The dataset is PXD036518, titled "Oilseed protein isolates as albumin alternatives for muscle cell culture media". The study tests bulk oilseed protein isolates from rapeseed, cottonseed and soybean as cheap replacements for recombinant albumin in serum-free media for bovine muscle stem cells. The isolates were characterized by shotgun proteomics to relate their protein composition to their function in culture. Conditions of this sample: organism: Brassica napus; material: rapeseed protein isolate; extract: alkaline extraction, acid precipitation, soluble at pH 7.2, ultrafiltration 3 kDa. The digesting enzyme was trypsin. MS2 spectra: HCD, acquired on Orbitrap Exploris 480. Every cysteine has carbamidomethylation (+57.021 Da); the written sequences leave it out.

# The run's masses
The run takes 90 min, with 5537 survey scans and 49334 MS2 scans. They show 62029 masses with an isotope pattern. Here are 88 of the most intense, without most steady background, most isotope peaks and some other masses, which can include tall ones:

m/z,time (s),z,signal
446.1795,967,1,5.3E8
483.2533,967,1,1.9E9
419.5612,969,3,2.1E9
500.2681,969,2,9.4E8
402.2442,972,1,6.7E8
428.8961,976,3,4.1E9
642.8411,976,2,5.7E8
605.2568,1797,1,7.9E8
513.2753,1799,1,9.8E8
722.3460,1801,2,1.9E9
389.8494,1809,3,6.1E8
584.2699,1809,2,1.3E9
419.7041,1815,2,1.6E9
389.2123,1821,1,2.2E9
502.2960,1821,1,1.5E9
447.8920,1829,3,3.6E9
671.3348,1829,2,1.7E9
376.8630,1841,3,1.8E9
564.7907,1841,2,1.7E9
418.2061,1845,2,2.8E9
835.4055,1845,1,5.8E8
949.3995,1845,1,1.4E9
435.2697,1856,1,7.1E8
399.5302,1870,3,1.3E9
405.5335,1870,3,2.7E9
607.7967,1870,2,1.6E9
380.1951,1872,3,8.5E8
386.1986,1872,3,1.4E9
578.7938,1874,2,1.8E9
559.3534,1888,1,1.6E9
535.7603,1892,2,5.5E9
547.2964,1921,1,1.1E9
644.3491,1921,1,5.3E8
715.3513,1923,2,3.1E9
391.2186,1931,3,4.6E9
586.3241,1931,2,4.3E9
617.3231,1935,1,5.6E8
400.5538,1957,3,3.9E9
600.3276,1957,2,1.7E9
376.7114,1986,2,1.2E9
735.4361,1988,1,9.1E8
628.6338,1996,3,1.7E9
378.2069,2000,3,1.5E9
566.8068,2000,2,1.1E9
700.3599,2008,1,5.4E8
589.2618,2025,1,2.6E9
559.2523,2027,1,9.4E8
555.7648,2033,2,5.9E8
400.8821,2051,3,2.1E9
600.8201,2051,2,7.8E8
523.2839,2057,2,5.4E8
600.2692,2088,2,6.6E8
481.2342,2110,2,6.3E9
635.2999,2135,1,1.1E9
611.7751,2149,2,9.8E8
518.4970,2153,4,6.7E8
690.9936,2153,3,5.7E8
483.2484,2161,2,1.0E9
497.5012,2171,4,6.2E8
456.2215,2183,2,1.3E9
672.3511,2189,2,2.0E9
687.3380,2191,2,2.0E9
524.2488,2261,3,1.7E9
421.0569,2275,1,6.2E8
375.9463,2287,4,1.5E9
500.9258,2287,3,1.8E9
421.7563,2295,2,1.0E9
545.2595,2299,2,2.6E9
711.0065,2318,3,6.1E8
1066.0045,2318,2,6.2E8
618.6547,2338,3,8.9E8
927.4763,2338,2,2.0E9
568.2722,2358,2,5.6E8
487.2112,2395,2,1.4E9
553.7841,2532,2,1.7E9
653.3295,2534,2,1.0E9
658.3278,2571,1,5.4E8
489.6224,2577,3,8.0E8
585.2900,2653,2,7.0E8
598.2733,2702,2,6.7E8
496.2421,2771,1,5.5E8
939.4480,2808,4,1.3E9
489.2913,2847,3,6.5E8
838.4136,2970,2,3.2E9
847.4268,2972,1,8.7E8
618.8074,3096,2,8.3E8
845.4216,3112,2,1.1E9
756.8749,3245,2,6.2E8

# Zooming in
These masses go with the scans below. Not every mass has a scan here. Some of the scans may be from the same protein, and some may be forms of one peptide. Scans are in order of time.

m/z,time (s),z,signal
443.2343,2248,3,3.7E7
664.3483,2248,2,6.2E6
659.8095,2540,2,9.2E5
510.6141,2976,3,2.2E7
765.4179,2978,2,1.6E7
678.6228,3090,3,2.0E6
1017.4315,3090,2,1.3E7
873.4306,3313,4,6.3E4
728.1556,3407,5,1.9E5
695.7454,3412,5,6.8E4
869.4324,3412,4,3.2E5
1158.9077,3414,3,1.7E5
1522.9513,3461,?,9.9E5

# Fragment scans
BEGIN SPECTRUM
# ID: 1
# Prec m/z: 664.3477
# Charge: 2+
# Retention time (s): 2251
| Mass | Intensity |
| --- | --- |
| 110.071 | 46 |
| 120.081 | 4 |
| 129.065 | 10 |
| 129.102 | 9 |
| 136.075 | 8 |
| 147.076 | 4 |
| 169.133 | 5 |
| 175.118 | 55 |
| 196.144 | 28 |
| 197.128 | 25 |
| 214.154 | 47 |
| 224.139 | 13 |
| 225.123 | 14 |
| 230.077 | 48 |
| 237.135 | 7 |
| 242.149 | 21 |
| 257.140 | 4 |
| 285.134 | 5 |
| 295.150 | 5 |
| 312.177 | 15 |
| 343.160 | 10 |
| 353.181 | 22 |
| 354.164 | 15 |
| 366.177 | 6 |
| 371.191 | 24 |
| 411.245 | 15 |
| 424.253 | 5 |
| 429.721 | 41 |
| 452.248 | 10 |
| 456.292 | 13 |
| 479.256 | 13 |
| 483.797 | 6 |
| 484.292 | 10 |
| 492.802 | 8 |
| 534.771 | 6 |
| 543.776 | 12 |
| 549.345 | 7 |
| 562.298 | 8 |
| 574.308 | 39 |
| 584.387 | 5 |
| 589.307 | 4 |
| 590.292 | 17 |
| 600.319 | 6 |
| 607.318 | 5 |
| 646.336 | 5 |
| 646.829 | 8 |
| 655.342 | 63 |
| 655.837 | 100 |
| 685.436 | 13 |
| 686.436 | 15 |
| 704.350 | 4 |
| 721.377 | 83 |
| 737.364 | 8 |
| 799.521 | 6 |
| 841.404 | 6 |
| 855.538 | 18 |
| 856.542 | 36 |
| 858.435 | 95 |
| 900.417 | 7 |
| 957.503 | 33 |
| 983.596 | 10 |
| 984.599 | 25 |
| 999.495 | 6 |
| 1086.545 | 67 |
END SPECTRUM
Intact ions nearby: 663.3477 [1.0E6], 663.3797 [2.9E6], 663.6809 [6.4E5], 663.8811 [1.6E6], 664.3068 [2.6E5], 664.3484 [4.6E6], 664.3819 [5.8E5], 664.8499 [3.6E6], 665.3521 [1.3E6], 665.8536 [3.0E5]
Identified fragments: 175.118 [y1] | 312.177 [y2] | 411.245 [y3] | 574.308 [y4] | 721.377 [y5] | 858.435 [y6] | 429.721 [y6 2+] | 957.503 [y7] | 479.256 [y7 2+] | 1086.545 [y8] | 543.776 [y8 2+] | 600.319 [y9 2+] | 242.149 [b2] | 371.191 [b3] | 607.318 [b5] | 295.150 [y2-NH3] | 704.350 [y5-NH3] | 841.404 [y6-NH3] | 534.771 [y8-H2O 2+] | 224.139 [b2-H2O] | 225.123 [b2-NH3] | 353.181 [b3-H2O] | 354.164 [b3-NH3] | 452.248 [b4-H2O] | 589.307 [b5-H2O] | 590.292 [b5-NH3] | 737.364 [b6-NH3] | 900.417 [b7-NH3] | 999.495 [b8-NH3] | 214.154 [a2] | 655.342 [parent-H2O 2+] | 655.837 [parent-NH3 2+] | 237.135 [int VH] | 257.140 [int HF-CO] | 285.134 [int HF] | 366.177 [int EVH] | 110.071 [immonium H] | 120.081 [immonium F] | 136.075 [immonium Y]
Candidate peptides:
- QIEVHFYVHR [0.99]
From: BnaAnng05720D protein (BnaAnng05720D, A0A078HPD4)

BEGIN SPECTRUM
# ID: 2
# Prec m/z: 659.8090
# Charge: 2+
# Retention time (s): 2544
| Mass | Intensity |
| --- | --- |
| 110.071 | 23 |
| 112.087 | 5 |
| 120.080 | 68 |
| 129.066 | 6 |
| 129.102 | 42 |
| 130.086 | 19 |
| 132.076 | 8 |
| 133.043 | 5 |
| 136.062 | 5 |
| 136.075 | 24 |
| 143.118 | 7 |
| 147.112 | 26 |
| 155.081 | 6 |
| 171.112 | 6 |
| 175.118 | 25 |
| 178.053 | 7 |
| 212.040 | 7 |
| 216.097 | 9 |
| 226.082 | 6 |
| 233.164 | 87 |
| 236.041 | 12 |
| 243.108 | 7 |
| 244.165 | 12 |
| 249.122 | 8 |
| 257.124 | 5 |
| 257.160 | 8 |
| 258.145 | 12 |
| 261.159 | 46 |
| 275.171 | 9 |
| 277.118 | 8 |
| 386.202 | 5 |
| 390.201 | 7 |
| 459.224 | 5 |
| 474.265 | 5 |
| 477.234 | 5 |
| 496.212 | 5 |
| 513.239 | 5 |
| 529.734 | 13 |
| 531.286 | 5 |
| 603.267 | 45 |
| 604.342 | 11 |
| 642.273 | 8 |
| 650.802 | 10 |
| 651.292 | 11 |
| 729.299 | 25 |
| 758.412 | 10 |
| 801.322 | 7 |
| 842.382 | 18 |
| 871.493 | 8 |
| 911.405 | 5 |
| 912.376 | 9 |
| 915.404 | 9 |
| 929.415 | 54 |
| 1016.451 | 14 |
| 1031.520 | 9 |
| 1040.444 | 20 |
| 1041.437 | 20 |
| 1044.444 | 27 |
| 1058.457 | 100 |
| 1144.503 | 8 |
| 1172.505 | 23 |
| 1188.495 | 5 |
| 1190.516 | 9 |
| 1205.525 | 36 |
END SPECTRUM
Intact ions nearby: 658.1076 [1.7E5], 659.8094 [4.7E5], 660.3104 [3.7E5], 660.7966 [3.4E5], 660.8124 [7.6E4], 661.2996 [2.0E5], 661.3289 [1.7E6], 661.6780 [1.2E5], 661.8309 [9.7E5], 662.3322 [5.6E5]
Identified fragments: 147.112 [y1] | 275.171 [y2] | 642.273 [y5] | 729.299 [y6] | 842.382 [y7] | 929.415 [y8] | 1058.457 [y9] | 529.734 [y9 2+] | 1205.525 [y10] | 603.267 [y10 2+] | 261.159 [b2] | 390.201 [b3] | 477.234 [b4] | 1044.444 [b9] | 1172.505 [b10] | 129.102 [y1-H2O] | 130.086 [y1-NH3] | 257.160 [y2-H2O] | 258.145 [y2-NH3] | 911.405 [y8-H2O] | 1040.444 [y9-H2O] | 1041.437 [y9-NH3] | 1188.495 [y10-NH3] | 459.224 [b4-H2O] | 233.164 [a2] | 1016.451 [a9] | 1144.503 [a10] | 650.802 [parent-H2O 2+] | 651.292 [parent-NH3 2+] | 249.122 [int FE-CO] | 277.118 [int FE] | 120.080 [immonium F]
Candidate peptides:
- LFESLSSEEQK and a sodium ion in place of a proton (+21.982 Da), position not fixed by the fragments [0.90]
From: BnaAnng05720D protein (BnaAnng05720D, A0A078HPD4)

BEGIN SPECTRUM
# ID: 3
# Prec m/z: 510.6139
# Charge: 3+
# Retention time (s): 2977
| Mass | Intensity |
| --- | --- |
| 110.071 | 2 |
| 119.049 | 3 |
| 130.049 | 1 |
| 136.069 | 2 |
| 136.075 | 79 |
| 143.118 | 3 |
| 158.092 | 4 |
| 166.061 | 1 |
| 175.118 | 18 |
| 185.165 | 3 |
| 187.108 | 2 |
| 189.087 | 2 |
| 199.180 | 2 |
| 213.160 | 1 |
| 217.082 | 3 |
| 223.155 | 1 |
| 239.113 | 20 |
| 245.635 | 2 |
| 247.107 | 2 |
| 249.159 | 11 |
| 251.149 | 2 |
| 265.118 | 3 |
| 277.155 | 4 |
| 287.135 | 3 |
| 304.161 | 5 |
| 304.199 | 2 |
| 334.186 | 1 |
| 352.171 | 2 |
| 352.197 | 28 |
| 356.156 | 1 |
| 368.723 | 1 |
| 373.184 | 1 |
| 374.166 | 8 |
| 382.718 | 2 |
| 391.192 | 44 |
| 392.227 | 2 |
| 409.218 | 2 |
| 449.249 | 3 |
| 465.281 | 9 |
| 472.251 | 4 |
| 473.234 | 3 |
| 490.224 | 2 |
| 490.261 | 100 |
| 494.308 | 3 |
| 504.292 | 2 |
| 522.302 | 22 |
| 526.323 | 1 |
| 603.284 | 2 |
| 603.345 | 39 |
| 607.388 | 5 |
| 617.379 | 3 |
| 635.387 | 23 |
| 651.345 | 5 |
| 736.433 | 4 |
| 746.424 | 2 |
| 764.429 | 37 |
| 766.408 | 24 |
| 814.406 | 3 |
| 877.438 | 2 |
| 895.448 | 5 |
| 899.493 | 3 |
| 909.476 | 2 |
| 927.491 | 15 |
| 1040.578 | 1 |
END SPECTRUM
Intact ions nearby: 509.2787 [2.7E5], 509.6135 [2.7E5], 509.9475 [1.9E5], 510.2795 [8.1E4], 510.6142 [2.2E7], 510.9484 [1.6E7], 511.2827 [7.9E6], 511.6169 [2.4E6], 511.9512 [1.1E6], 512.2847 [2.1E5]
Identified fragments: 175.118 [y1] | 304.161 [y2] | 391.192 [y3] | 490.261 [y4] | 245.635 [y4 2+] | 603.345 [y5] | 766.408 [y6] | 895.448 [y7] | 239.113 [b2] | 352.197 [b3] | 465.281 [b4] | 522.302 [b5] | 635.387 [b6] | 764.429 [b7] | 382.718 [b7 2+] | 927.491 [b8] | 1040.578 [b9] | 158.092 [y1-NH3] | 287.135 [y2-NH3] | 373.184 [y3-H2O] | 374.166 [y3-NH3] | 472.251 [y4-H2O] | 473.234 [y4-NH3] | 877.438 [y7-H2O] | 334.186 [b3-H2O] | 504.292 [b5-H2O] | 617.379 [b6-H2O] | 746.424 [b7-H2O] | 909.476 [b8-H2O] | 494.308 [a5] | 607.388 [a6] | 736.433 [a7] | 899.493 [a8] | 185.165 [int IV-CO] | 187.108 [int VS] | 189.087 [int SE-CO] | 213.160 [int IV] | 217.082 [int SE] | 223.155 [int HL-CO] | 249.159 [int YI-CO] | 251.149 [int HL] | 277.155 [int YI] | 110.071 [immonium H] | 136.075 [immonium Y]
Candidate peptides:
- THLIGIEYIVSER [0.99]
From: BnaAnng05720D protein (BnaAnng05720D, A0A078HPD4)

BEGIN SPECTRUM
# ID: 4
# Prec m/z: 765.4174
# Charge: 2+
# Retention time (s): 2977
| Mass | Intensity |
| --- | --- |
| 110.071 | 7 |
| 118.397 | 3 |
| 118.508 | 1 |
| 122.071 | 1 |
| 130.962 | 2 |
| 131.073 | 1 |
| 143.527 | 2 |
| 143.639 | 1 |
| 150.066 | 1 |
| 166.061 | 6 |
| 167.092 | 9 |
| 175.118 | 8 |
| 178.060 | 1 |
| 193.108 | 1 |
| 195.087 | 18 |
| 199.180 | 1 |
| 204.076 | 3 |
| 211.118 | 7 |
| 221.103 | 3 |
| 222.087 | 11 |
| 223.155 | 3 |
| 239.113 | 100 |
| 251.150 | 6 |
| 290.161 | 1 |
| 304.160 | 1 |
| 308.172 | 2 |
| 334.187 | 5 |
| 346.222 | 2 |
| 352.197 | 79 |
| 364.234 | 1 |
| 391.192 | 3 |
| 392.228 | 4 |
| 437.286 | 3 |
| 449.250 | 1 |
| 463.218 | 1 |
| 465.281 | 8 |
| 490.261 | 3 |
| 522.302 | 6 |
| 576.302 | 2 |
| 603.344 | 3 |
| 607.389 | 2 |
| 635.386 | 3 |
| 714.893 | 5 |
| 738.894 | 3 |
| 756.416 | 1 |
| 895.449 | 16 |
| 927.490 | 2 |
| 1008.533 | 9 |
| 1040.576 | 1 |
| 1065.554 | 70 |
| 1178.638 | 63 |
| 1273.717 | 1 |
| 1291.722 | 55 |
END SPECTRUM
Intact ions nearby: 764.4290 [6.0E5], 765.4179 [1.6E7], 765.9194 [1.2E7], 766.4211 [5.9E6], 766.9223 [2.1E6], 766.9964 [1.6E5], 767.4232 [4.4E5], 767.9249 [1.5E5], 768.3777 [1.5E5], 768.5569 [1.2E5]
The same neutral mass as scan 3, in a different charge state and at about the same time. Recurring here: that scan's b8, b9, y1, y2, y3, y4, y5 and y7.
Identified fragments: 175.118 [y1] | 304.160 [y2] | 391.192 [y3] | 490.261 [y4] | 603.344 [y5] | 895.449 [y7] | 1008.533 [y8] | 1065.554 [y9] | 1178.638 [y10] | 1291.722 [y11] | 714.893 [y12 2+] | 239.113 [b2] | 352.197 [b3] | 465.281 [b4] | 522.302 [b5] | 635.386 [b6] | 927.490 [b8] | 1040.576 [b9] | 1273.717 [y11-H2O] | 221.103 [b2-H2O] | 334.187 [b3-H2O] | 211.118 [a2] | 437.286 [a4] | 607.389 [a6] | 756.416 [parent-H2O 2+] | 223.155 [int HL-CO] | 251.150 [int HL] | 364.234 [int HLI] | 463.218 [int GIEY] | 110.071 [immonium H]
Candidate peptides:
- THLIGIEYIVSER [0.99]
From: BnaAnng05720D protein (BnaAnng05720D, A0A078HPD4)

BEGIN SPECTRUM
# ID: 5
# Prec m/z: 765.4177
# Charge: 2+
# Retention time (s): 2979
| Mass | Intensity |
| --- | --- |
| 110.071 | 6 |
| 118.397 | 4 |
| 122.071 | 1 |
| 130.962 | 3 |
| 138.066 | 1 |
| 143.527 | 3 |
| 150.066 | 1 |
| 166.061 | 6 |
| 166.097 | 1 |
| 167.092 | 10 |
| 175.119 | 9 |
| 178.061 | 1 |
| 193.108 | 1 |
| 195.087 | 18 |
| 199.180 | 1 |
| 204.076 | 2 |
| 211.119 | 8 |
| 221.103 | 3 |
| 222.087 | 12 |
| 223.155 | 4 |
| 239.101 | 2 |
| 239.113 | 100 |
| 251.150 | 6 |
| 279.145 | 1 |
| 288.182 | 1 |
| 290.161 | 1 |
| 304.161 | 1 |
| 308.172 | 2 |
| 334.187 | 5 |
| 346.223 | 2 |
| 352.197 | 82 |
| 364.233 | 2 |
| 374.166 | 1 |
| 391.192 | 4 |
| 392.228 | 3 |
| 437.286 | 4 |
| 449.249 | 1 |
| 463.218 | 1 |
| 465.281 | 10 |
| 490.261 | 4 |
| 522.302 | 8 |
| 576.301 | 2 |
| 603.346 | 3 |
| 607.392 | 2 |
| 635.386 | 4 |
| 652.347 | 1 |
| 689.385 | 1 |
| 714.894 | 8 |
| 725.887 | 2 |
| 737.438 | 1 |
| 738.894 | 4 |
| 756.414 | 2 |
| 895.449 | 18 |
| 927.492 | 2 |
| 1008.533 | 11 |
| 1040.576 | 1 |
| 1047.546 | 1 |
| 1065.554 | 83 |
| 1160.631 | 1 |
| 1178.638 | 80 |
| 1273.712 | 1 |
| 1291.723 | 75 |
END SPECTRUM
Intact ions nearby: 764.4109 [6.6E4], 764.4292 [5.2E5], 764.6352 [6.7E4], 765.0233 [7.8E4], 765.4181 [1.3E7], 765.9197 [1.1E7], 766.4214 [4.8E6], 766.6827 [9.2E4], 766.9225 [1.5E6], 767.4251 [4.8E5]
Same precursor as scan 4 and at about the same time. The peaks in common include that scan's y4, y5, y7, y8, y9, y10, y11 and y12 2+.
Identified fragments: 175.119 [y1] | 304.161 [y2] | 391.192 [y3] | 490.261 [y4] | 603.346 [y5] | 895.449 [y7] | 1008.533 [y8] | 1065.554 [y9] | 1178.638 [y10] | 1291.723 [y11] | 714.894 [y12 2+] | 239.113 [b2] | 352.197 [b3] | 465.281 [b4] | 522.302 [b5] | 635.386 [b6] | 927.492 [b8] | 1040.576 [b9] | 374.166 [y3-NH3] | 1047.546 [y9-H2O] | 1160.631 [y10-H2O] | 1273.712 [y11-H2O] | 221.103 [b2-H2O] | 334.187 [b3-H2O] | 211.119 [a2] | 437.286 [a4] | 607.392 [a6] | 756.414 [parent-H2O 2+] | 223.155 [int HL-CO] | 251.150 [int HL] | 364.233 [int HLI] | 463.218 [int GIEY] | 110.071 [immonium H]
Candidate peptides:
- THLIGIEYIVSER [0.99]
From: BnaAnng05720D protein (BnaAnng05720D, A0A078HPD4)

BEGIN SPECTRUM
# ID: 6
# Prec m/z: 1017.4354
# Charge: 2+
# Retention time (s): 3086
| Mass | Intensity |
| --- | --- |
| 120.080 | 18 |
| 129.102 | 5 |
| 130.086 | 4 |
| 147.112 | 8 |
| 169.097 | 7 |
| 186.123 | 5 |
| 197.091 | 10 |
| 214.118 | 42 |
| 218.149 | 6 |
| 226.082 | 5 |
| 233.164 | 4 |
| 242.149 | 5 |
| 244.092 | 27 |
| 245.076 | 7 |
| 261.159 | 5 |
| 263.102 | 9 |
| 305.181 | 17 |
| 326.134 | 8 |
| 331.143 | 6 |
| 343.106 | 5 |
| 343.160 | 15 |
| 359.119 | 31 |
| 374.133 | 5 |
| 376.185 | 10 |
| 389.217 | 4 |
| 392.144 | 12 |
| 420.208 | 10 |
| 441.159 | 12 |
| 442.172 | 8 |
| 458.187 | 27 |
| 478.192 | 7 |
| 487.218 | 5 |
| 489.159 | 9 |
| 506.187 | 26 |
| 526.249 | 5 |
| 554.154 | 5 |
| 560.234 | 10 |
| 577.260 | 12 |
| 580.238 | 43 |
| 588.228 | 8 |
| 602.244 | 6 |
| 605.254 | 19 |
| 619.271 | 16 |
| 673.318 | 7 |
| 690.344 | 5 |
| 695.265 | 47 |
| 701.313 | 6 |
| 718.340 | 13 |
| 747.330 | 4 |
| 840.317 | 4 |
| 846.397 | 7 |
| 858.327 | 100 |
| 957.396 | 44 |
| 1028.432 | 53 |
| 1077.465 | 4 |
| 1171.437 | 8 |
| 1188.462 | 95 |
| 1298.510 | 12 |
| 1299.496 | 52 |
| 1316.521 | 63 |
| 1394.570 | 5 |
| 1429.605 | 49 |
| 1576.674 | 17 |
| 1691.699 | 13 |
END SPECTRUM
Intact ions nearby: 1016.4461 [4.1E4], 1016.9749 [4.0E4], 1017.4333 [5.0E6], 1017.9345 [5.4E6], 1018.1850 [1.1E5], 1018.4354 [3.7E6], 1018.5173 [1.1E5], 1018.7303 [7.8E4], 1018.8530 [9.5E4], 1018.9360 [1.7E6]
Identified fragments: 147.112 [y1] | 218.149 [y2] | 305.181 [y3] | 420.208 [y4] | 580.238 [y5] | 695.265 [y6] | 858.327 [y7] | 957.396 [y8] | 1028.432 [y9] | 1188.462 [y10] | 1316.521 [y11] | 1429.605 [y12] | 1576.674 [y13] | 1691.699 [y14] | 214.118 [b2] | 343.160 [b3] | 458.187 [b4] | 605.254 [b5] | 718.340 [b6] | 846.397 [b7] | 1077.465 [b9] | 129.102 [y1-H2O] | 130.086 [y1-NH3] | 840.317 [y7-H2O] | 1171.437 [y10-NH3] | 1298.510 [y11-H2O] | 1299.496 [y11-NH3] | 197.091 [b2-NH3] | 326.134 [b3-NH3] | 441.159 [b4-NH3] | 588.228 [b5-NH3] | 701.313 [b6-NH3] | 186.123 [a2] | 577.260 [a5] | 690.344 [a6] | 226.082 [int NE-H2O] | 233.164 [int FL-CO] | 242.149 [int LQ] | 244.092 [int NE] | 245.076 [int ED] | 261.159 [int FL] | 263.102 [int DF] | 331.143 [int CAV] | 359.119 [int NED] | 374.133 [int EDF-H2O] | 376.185 [int DFL] | 389.217 [int FLQ] | 392.144 [int EDF] | 506.187 [int NEDF] | 554.154 [int YDCD] | 120.080 [immonium F]
Candidate peptides:
- VNEDFLQCAVYDCDSAK [0.99]
From: BnaAnng05720D protein (BnaAnng05720D, A0A078HPD4)

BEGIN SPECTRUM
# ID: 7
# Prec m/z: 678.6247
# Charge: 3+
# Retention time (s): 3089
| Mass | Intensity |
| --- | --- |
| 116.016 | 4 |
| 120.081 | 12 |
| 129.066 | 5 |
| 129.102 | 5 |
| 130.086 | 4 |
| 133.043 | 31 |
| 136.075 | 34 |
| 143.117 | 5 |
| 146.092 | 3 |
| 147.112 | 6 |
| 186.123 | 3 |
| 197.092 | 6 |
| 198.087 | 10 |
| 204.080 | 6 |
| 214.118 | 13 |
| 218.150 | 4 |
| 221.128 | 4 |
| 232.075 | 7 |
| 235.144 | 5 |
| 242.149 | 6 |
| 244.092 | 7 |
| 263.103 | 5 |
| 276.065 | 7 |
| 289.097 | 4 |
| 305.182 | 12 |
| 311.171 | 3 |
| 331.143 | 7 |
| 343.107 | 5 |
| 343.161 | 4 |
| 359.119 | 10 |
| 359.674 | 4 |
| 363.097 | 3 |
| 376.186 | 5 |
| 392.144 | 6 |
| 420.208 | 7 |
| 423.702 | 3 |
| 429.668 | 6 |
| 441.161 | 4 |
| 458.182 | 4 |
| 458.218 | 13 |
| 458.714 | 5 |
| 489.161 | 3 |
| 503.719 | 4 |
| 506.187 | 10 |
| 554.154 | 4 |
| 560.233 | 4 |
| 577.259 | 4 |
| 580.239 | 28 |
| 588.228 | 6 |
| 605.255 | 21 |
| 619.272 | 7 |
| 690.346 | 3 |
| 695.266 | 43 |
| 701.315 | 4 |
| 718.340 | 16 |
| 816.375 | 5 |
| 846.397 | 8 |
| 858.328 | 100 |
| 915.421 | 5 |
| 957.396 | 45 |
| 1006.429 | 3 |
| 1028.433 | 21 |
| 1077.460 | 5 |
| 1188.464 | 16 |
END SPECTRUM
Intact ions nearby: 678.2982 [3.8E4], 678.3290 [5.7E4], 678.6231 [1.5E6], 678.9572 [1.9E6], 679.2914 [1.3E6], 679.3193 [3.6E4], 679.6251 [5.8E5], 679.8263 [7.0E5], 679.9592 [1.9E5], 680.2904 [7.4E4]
The same neutral mass as scan 6, at another charge and at about the same time. The peaks in common include that scan's y3, y4, y5, y6, y7, y8, y9 and y10.
Identified fragments: 147.112 [y1] | 218.150 [y2] | 305.182 [y3] | 420.208 [y4] | 580.239 [y5] | 695.266 [y6] | 858.328 [y7] | 429.668 [y7 2+] | 957.396 [y8] | 1028.433 [y9] | 1188.464 [y10] | 214.118 [b2] | 343.161 [b3] | 458.182 [b4] | 605.255 [b5] | 718.340 [b6] | 846.397 [b7] | 1006.429 [b8] | 1077.460 [b9] | 129.102 [y1-H2O] | 130.086 [y1-NH3] | 197.092 [b2-NH3] | 441.161 [b4-NH3] | 588.228 [b5-NH3] | 701.315 [b6-NH3] | 186.123 [a2] | 577.259 [a5] | 690.346 [a6] | 204.080 [int CA-CO] | 232.075 [int CA] | 242.149 [int LQ] | 244.092 [int NE] | 263.103 [int DF] | 276.065 [int DC] | 289.097 [int QC] | 331.143 [int CAV] | 359.119 [int NED] | 363.097 [int CDS] | 376.186 [int DFL] | 392.144 [int EDF] | 506.187 [int NEDF] | 554.154 [int YDCD] | 120.081 [immonium F] | 133.043 [immonium C(cam)] | 136.075 [immonium Y]
Candidate peptides:
- VNEDFLQCAVYDCDSAK [0.99]
From: BnaAnng05720D protein (BnaAnng05720D, A0A078HPD4)

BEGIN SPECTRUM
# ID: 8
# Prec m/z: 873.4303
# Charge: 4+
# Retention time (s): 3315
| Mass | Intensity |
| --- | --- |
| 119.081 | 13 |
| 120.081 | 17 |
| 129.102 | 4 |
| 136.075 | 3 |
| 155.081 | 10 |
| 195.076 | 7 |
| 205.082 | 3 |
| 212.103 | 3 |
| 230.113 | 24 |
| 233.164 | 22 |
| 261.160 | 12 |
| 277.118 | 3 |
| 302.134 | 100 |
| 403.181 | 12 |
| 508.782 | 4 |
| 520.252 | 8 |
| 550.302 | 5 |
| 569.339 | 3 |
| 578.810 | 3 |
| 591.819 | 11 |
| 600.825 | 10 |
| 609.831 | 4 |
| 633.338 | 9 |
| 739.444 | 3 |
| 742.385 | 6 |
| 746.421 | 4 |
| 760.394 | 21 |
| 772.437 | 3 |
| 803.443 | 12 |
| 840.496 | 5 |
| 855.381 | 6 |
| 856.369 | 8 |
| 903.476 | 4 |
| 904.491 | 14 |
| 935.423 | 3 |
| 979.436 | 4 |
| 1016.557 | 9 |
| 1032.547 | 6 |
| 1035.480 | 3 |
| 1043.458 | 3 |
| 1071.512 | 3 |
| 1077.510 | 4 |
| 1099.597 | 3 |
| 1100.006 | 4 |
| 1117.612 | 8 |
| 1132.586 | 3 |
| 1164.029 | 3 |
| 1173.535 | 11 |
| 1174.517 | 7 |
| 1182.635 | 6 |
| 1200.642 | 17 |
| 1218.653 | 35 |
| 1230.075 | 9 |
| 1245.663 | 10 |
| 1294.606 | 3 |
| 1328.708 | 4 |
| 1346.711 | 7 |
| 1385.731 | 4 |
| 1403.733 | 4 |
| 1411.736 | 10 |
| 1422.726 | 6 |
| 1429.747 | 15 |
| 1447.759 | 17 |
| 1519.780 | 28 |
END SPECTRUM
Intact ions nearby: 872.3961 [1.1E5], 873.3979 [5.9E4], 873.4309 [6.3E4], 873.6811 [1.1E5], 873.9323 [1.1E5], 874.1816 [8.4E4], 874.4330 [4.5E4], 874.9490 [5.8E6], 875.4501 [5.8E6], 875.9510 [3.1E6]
Identified fragments: 520.252 [y4] | 633.338 [y5] | 746.421 [y6] | 803.443 [y7] | 904.491 [y8] | 1032.547 [y9] | 1077.510 [y27 3+] | 261.160 [b2] | 1173.535 [b19 2+] | 1230.075 [b20 2+] | 569.339 [y5-CH4SO] | 739.444 [y7-CH4SO] | 840.496 [y8-CH4SO] | 1100.006 [b18-H2O 2+] | 233.164 [a2] | 120.081 [immonium F] | 136.075 [immonium Y]
Candidate peptides:
- LFESLSSEEQKLWHSHDYEIQTGLLM(ox)TPR [0.90]
From: BnaAnng05720D protein (BnaAnng05720D, A0A078HPD4)

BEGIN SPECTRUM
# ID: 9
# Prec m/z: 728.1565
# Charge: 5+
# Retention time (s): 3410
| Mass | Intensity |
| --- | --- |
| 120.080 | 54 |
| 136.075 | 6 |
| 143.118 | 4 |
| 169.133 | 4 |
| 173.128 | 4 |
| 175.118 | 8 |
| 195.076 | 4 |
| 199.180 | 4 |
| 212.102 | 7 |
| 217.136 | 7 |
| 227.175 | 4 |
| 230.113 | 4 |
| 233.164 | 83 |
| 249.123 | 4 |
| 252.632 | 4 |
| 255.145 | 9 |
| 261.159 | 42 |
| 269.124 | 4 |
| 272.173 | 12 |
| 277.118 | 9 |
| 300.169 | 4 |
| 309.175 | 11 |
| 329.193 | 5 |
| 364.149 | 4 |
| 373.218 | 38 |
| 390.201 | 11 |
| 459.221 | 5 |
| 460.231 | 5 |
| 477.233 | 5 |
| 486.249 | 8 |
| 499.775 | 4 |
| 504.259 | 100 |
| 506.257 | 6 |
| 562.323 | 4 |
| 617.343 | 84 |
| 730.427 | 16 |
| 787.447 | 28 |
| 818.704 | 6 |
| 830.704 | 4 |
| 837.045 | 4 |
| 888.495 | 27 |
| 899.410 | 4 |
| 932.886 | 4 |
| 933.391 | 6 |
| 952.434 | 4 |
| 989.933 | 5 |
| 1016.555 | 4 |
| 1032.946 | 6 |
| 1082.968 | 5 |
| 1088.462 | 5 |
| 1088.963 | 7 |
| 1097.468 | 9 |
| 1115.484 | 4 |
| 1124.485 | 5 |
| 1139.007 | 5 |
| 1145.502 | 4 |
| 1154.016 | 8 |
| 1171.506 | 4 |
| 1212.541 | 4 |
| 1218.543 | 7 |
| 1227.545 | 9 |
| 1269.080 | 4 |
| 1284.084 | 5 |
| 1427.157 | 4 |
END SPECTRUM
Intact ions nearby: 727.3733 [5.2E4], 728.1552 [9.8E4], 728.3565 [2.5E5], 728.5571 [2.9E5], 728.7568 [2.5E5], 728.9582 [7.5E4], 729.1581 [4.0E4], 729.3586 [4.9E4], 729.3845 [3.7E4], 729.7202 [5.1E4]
Identified fragments: 175.118 [y1] | 272.173 [y2] | 373.218 [y3] | 504.259 [y4] | 252.632 [y4 2+] | 617.343 [y5] | 309.175 [y5 2+] | 730.427 [y6] | 787.447 [y7] | 888.495 [y8] | 1016.555 [y9] | 261.159 [b2] | 390.201 [b3] | 477.233 [b4] | 255.145 [y2-NH3] | 486.249 [y4-H2O] | 300.169 [y5-H2O 2+] | 499.775 [y9-H2O 2+] | 459.221 [b4-H2O] | 233.164 [a2] | 199.180 [int LL-CO] | 212.102 [int QT-H2O] | 227.175 [int LL] | 230.113 [int QT] | 249.123 [int FE-CO] | 277.118 [int FE] | 364.149 [int FES] | 120.080 [immonium F] | 136.075 [immonium Y]
Candidate peptides:
- LFESLSSEEQK(hex)LWHSHDYEIQTGLLMTPR [0.25]
- none of these [0.75]
From: BnaAnng05720D protein (BnaAnng05720D, A0A078HPD4), if the peptide is right

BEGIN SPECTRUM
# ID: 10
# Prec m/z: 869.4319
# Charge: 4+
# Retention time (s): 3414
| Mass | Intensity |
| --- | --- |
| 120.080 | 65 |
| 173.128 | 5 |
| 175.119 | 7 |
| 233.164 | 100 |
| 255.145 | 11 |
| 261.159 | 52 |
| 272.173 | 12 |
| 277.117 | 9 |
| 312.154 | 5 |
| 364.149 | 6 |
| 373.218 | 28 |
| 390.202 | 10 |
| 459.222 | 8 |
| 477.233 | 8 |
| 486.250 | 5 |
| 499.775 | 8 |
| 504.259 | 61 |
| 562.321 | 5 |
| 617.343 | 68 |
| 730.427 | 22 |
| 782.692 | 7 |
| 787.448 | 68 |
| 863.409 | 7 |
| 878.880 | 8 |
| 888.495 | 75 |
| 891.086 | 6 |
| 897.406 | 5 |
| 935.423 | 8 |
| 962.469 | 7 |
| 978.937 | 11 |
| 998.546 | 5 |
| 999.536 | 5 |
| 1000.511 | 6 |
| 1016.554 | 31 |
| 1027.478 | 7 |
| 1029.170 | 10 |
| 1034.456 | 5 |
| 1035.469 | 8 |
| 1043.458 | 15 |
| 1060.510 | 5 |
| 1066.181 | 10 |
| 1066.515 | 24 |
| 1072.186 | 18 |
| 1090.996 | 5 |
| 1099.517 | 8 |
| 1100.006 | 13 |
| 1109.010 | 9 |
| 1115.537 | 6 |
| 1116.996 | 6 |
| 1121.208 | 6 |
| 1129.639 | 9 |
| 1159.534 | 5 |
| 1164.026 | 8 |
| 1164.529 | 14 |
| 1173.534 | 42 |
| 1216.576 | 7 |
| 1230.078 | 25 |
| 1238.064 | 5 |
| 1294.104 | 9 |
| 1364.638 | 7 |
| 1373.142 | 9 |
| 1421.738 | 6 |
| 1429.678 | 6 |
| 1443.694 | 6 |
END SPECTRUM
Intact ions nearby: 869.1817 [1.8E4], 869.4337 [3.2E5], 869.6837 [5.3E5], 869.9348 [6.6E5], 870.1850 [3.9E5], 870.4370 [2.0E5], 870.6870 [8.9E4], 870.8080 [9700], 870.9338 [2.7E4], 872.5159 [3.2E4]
Compared with scan 8, the neutral mass is about 15.99 Da lighter. The peaks in common include that scan's b2, b19 2+ and b20 2+. Moved by the same mass: that scan's y4 to 504.259, y5 to 617.343, y6 to 730.427, y7 to 787.448, y8 to 888.495.
Identified fragments: 175.119 [y1] | 272.173 [y2] | 373.218 [y3] | 504.259 [y4] | 617.343 [y5] | 730.427 [y6] | 787.448 [y7] | 888.495 [y8] | 1016.554 [y9] | 1129.639 [y10] | 1421.738 [y12] | 962.469 [y24 3+] | 1029.170 [y26 3+] | 1072.186 [y27 3+] | 1121.208 [y28 3+] | 261.159 [b2] | 390.202 [b3] | 477.233 [b4] | 1027.478 [b17 2+] | 1109.010 [b18 2+] | 1173.534 [b19 2+] | 782.692 [b19 3+] | 1230.078 [b20 2+] | 1294.104 [b21 2+] | 1373.142 [b23 2+] | 1429.678 [b24 2+] | 255.145 [y2-NH3] | 486.250 [y4-H2O] | 998.546 [y9-H2O] | 999.536 [y9-NH3] | 499.775 [y9-H2O 2+] | 459.222 [b4-H2O] | 1100.006 [b18-H2O 2+] | 1164.529 [b19-H2O 2+] | 1364.638 [b23-NH3 2+] | 233.164 [a2] | 277.117 [int FE] | 364.149 [int FES] | 120.080 [immonium F]
Candidate peptides:
- LFESLSSEEQKLWHSHDYEIQTGLLMTPR [0.99]
From: BnaAnng05720D protein (BnaAnng05720D, A0A078HPD4)

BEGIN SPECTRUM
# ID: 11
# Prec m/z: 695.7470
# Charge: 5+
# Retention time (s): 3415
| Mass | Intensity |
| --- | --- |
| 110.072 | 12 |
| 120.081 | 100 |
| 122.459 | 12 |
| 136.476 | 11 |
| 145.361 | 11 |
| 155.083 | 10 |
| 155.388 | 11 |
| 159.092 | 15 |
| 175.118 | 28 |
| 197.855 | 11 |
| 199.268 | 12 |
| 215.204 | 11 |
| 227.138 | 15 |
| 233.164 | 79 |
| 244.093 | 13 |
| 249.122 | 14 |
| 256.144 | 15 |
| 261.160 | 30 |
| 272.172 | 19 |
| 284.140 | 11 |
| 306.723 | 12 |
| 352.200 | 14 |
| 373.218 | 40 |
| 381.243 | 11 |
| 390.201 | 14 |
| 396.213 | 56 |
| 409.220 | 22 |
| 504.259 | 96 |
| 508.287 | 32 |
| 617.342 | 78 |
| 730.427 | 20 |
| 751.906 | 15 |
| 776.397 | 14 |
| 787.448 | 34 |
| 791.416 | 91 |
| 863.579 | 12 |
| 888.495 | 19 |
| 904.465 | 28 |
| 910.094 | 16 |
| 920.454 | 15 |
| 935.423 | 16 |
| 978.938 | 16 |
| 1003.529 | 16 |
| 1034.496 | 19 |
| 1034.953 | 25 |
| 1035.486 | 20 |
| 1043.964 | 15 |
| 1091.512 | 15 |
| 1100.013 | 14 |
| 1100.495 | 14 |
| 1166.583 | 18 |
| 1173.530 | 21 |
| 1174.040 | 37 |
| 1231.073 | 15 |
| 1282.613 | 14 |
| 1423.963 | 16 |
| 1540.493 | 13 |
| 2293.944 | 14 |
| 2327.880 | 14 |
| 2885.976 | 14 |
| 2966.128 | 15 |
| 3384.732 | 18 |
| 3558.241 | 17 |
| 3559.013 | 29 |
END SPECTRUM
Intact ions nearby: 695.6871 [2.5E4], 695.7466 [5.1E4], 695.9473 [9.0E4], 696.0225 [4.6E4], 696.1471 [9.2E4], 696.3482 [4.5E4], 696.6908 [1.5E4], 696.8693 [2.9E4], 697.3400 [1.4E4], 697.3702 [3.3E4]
Same neutral mass as scan 10, in a different charge state and at about the same time. Shared peaks include that scan's y1, y2, y3, y4, y5, y6, y7 and y8.
Identified fragments: 175.118 [y1] | 272.172 [y2] | 373.218 [y3] | 504.259 [y4] | 617.342 [y5] | 730.427 [y6] | 787.448 [y7] | 888.495 [y8] | 261.160 [b2] | 390.201 [b3] | 1173.530 [b19 2+] | 1100.013 [b18-H2O 2+] | 1100.495 [b18-NH3 2+] | 233.164 [a2] | 110.072 [immonium H] | 120.081 [immonium F] | 159.092 [immonium W] | 1174.040 [b19 2+ M+1]
Candidate peptides:
- LFESLSSEEQKLWHSHDYEIQTGLLMTPR [0.90]
From: BnaAnng05720D protein (BnaAnng05720D, A0A078HPD4)

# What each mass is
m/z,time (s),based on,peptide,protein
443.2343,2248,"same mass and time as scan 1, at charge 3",QIEVHFYVHR,BnaAnng05720D protein (A0A078HPD4)
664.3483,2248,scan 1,QIEVHFYVHR,BnaAnng05720D protein (A0A078HPD4)
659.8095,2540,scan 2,"LFESLSSEEQK and a sodium ion in place of a proton (+21.982 Da), position not fixed by the fragments",BnaAnng05720D protein (A0A078HPD4)
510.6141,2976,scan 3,THLIGIEYIVSER,BnaAnng05720D protein (A0A078HPD4)
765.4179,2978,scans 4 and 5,THLIGIEYIVSER,BnaAnng05720D protein (A0A078HPD4)
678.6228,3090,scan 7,VNEDFLQCAVYDCDSAK,BnaAnng05720D protein (A0A078HPD4)
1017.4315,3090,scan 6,VNEDFLQCAVYDCDSAK,BnaAnng05720D protein (A0A078HPD4)
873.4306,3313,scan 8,LFESLSSEEQKLWHSHDYEIQTGLLM(ox)TPR,BnaAnng05720D protein (A0A078HPD4)
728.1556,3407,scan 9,LFESLSSEEQK(hex)LWHSHDYEIQTGLLMTPR (only a guess),"BnaAnng05720D protein (A0A078HPD4), if the peptide is right"
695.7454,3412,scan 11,LFESLSSEEQKLWHSHDYEIQTGLLMTPR,BnaAnng05720D protein (A0A078HPD4)
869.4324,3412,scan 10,LFESLSSEEQKLWHSHDYEIQTGLLMTPR,BnaAnng05720D protein (A0A078HPD4)
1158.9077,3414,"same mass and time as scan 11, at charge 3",LFESLSSEEQKLWHSHDYEIQTGLLMTPR,BnaAnng05720D protein (A0A078HPD4)
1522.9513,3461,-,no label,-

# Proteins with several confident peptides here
- Scans 1, 2, 3, 4, 5, 6, 7, 8, 10 and 11: 5 peptides of BnaAnng05720D protein (BnaAnng05720D, A0A078HPD4). These scans cover residues 65-133 of its 246 residues. Scan 9 may belong here too.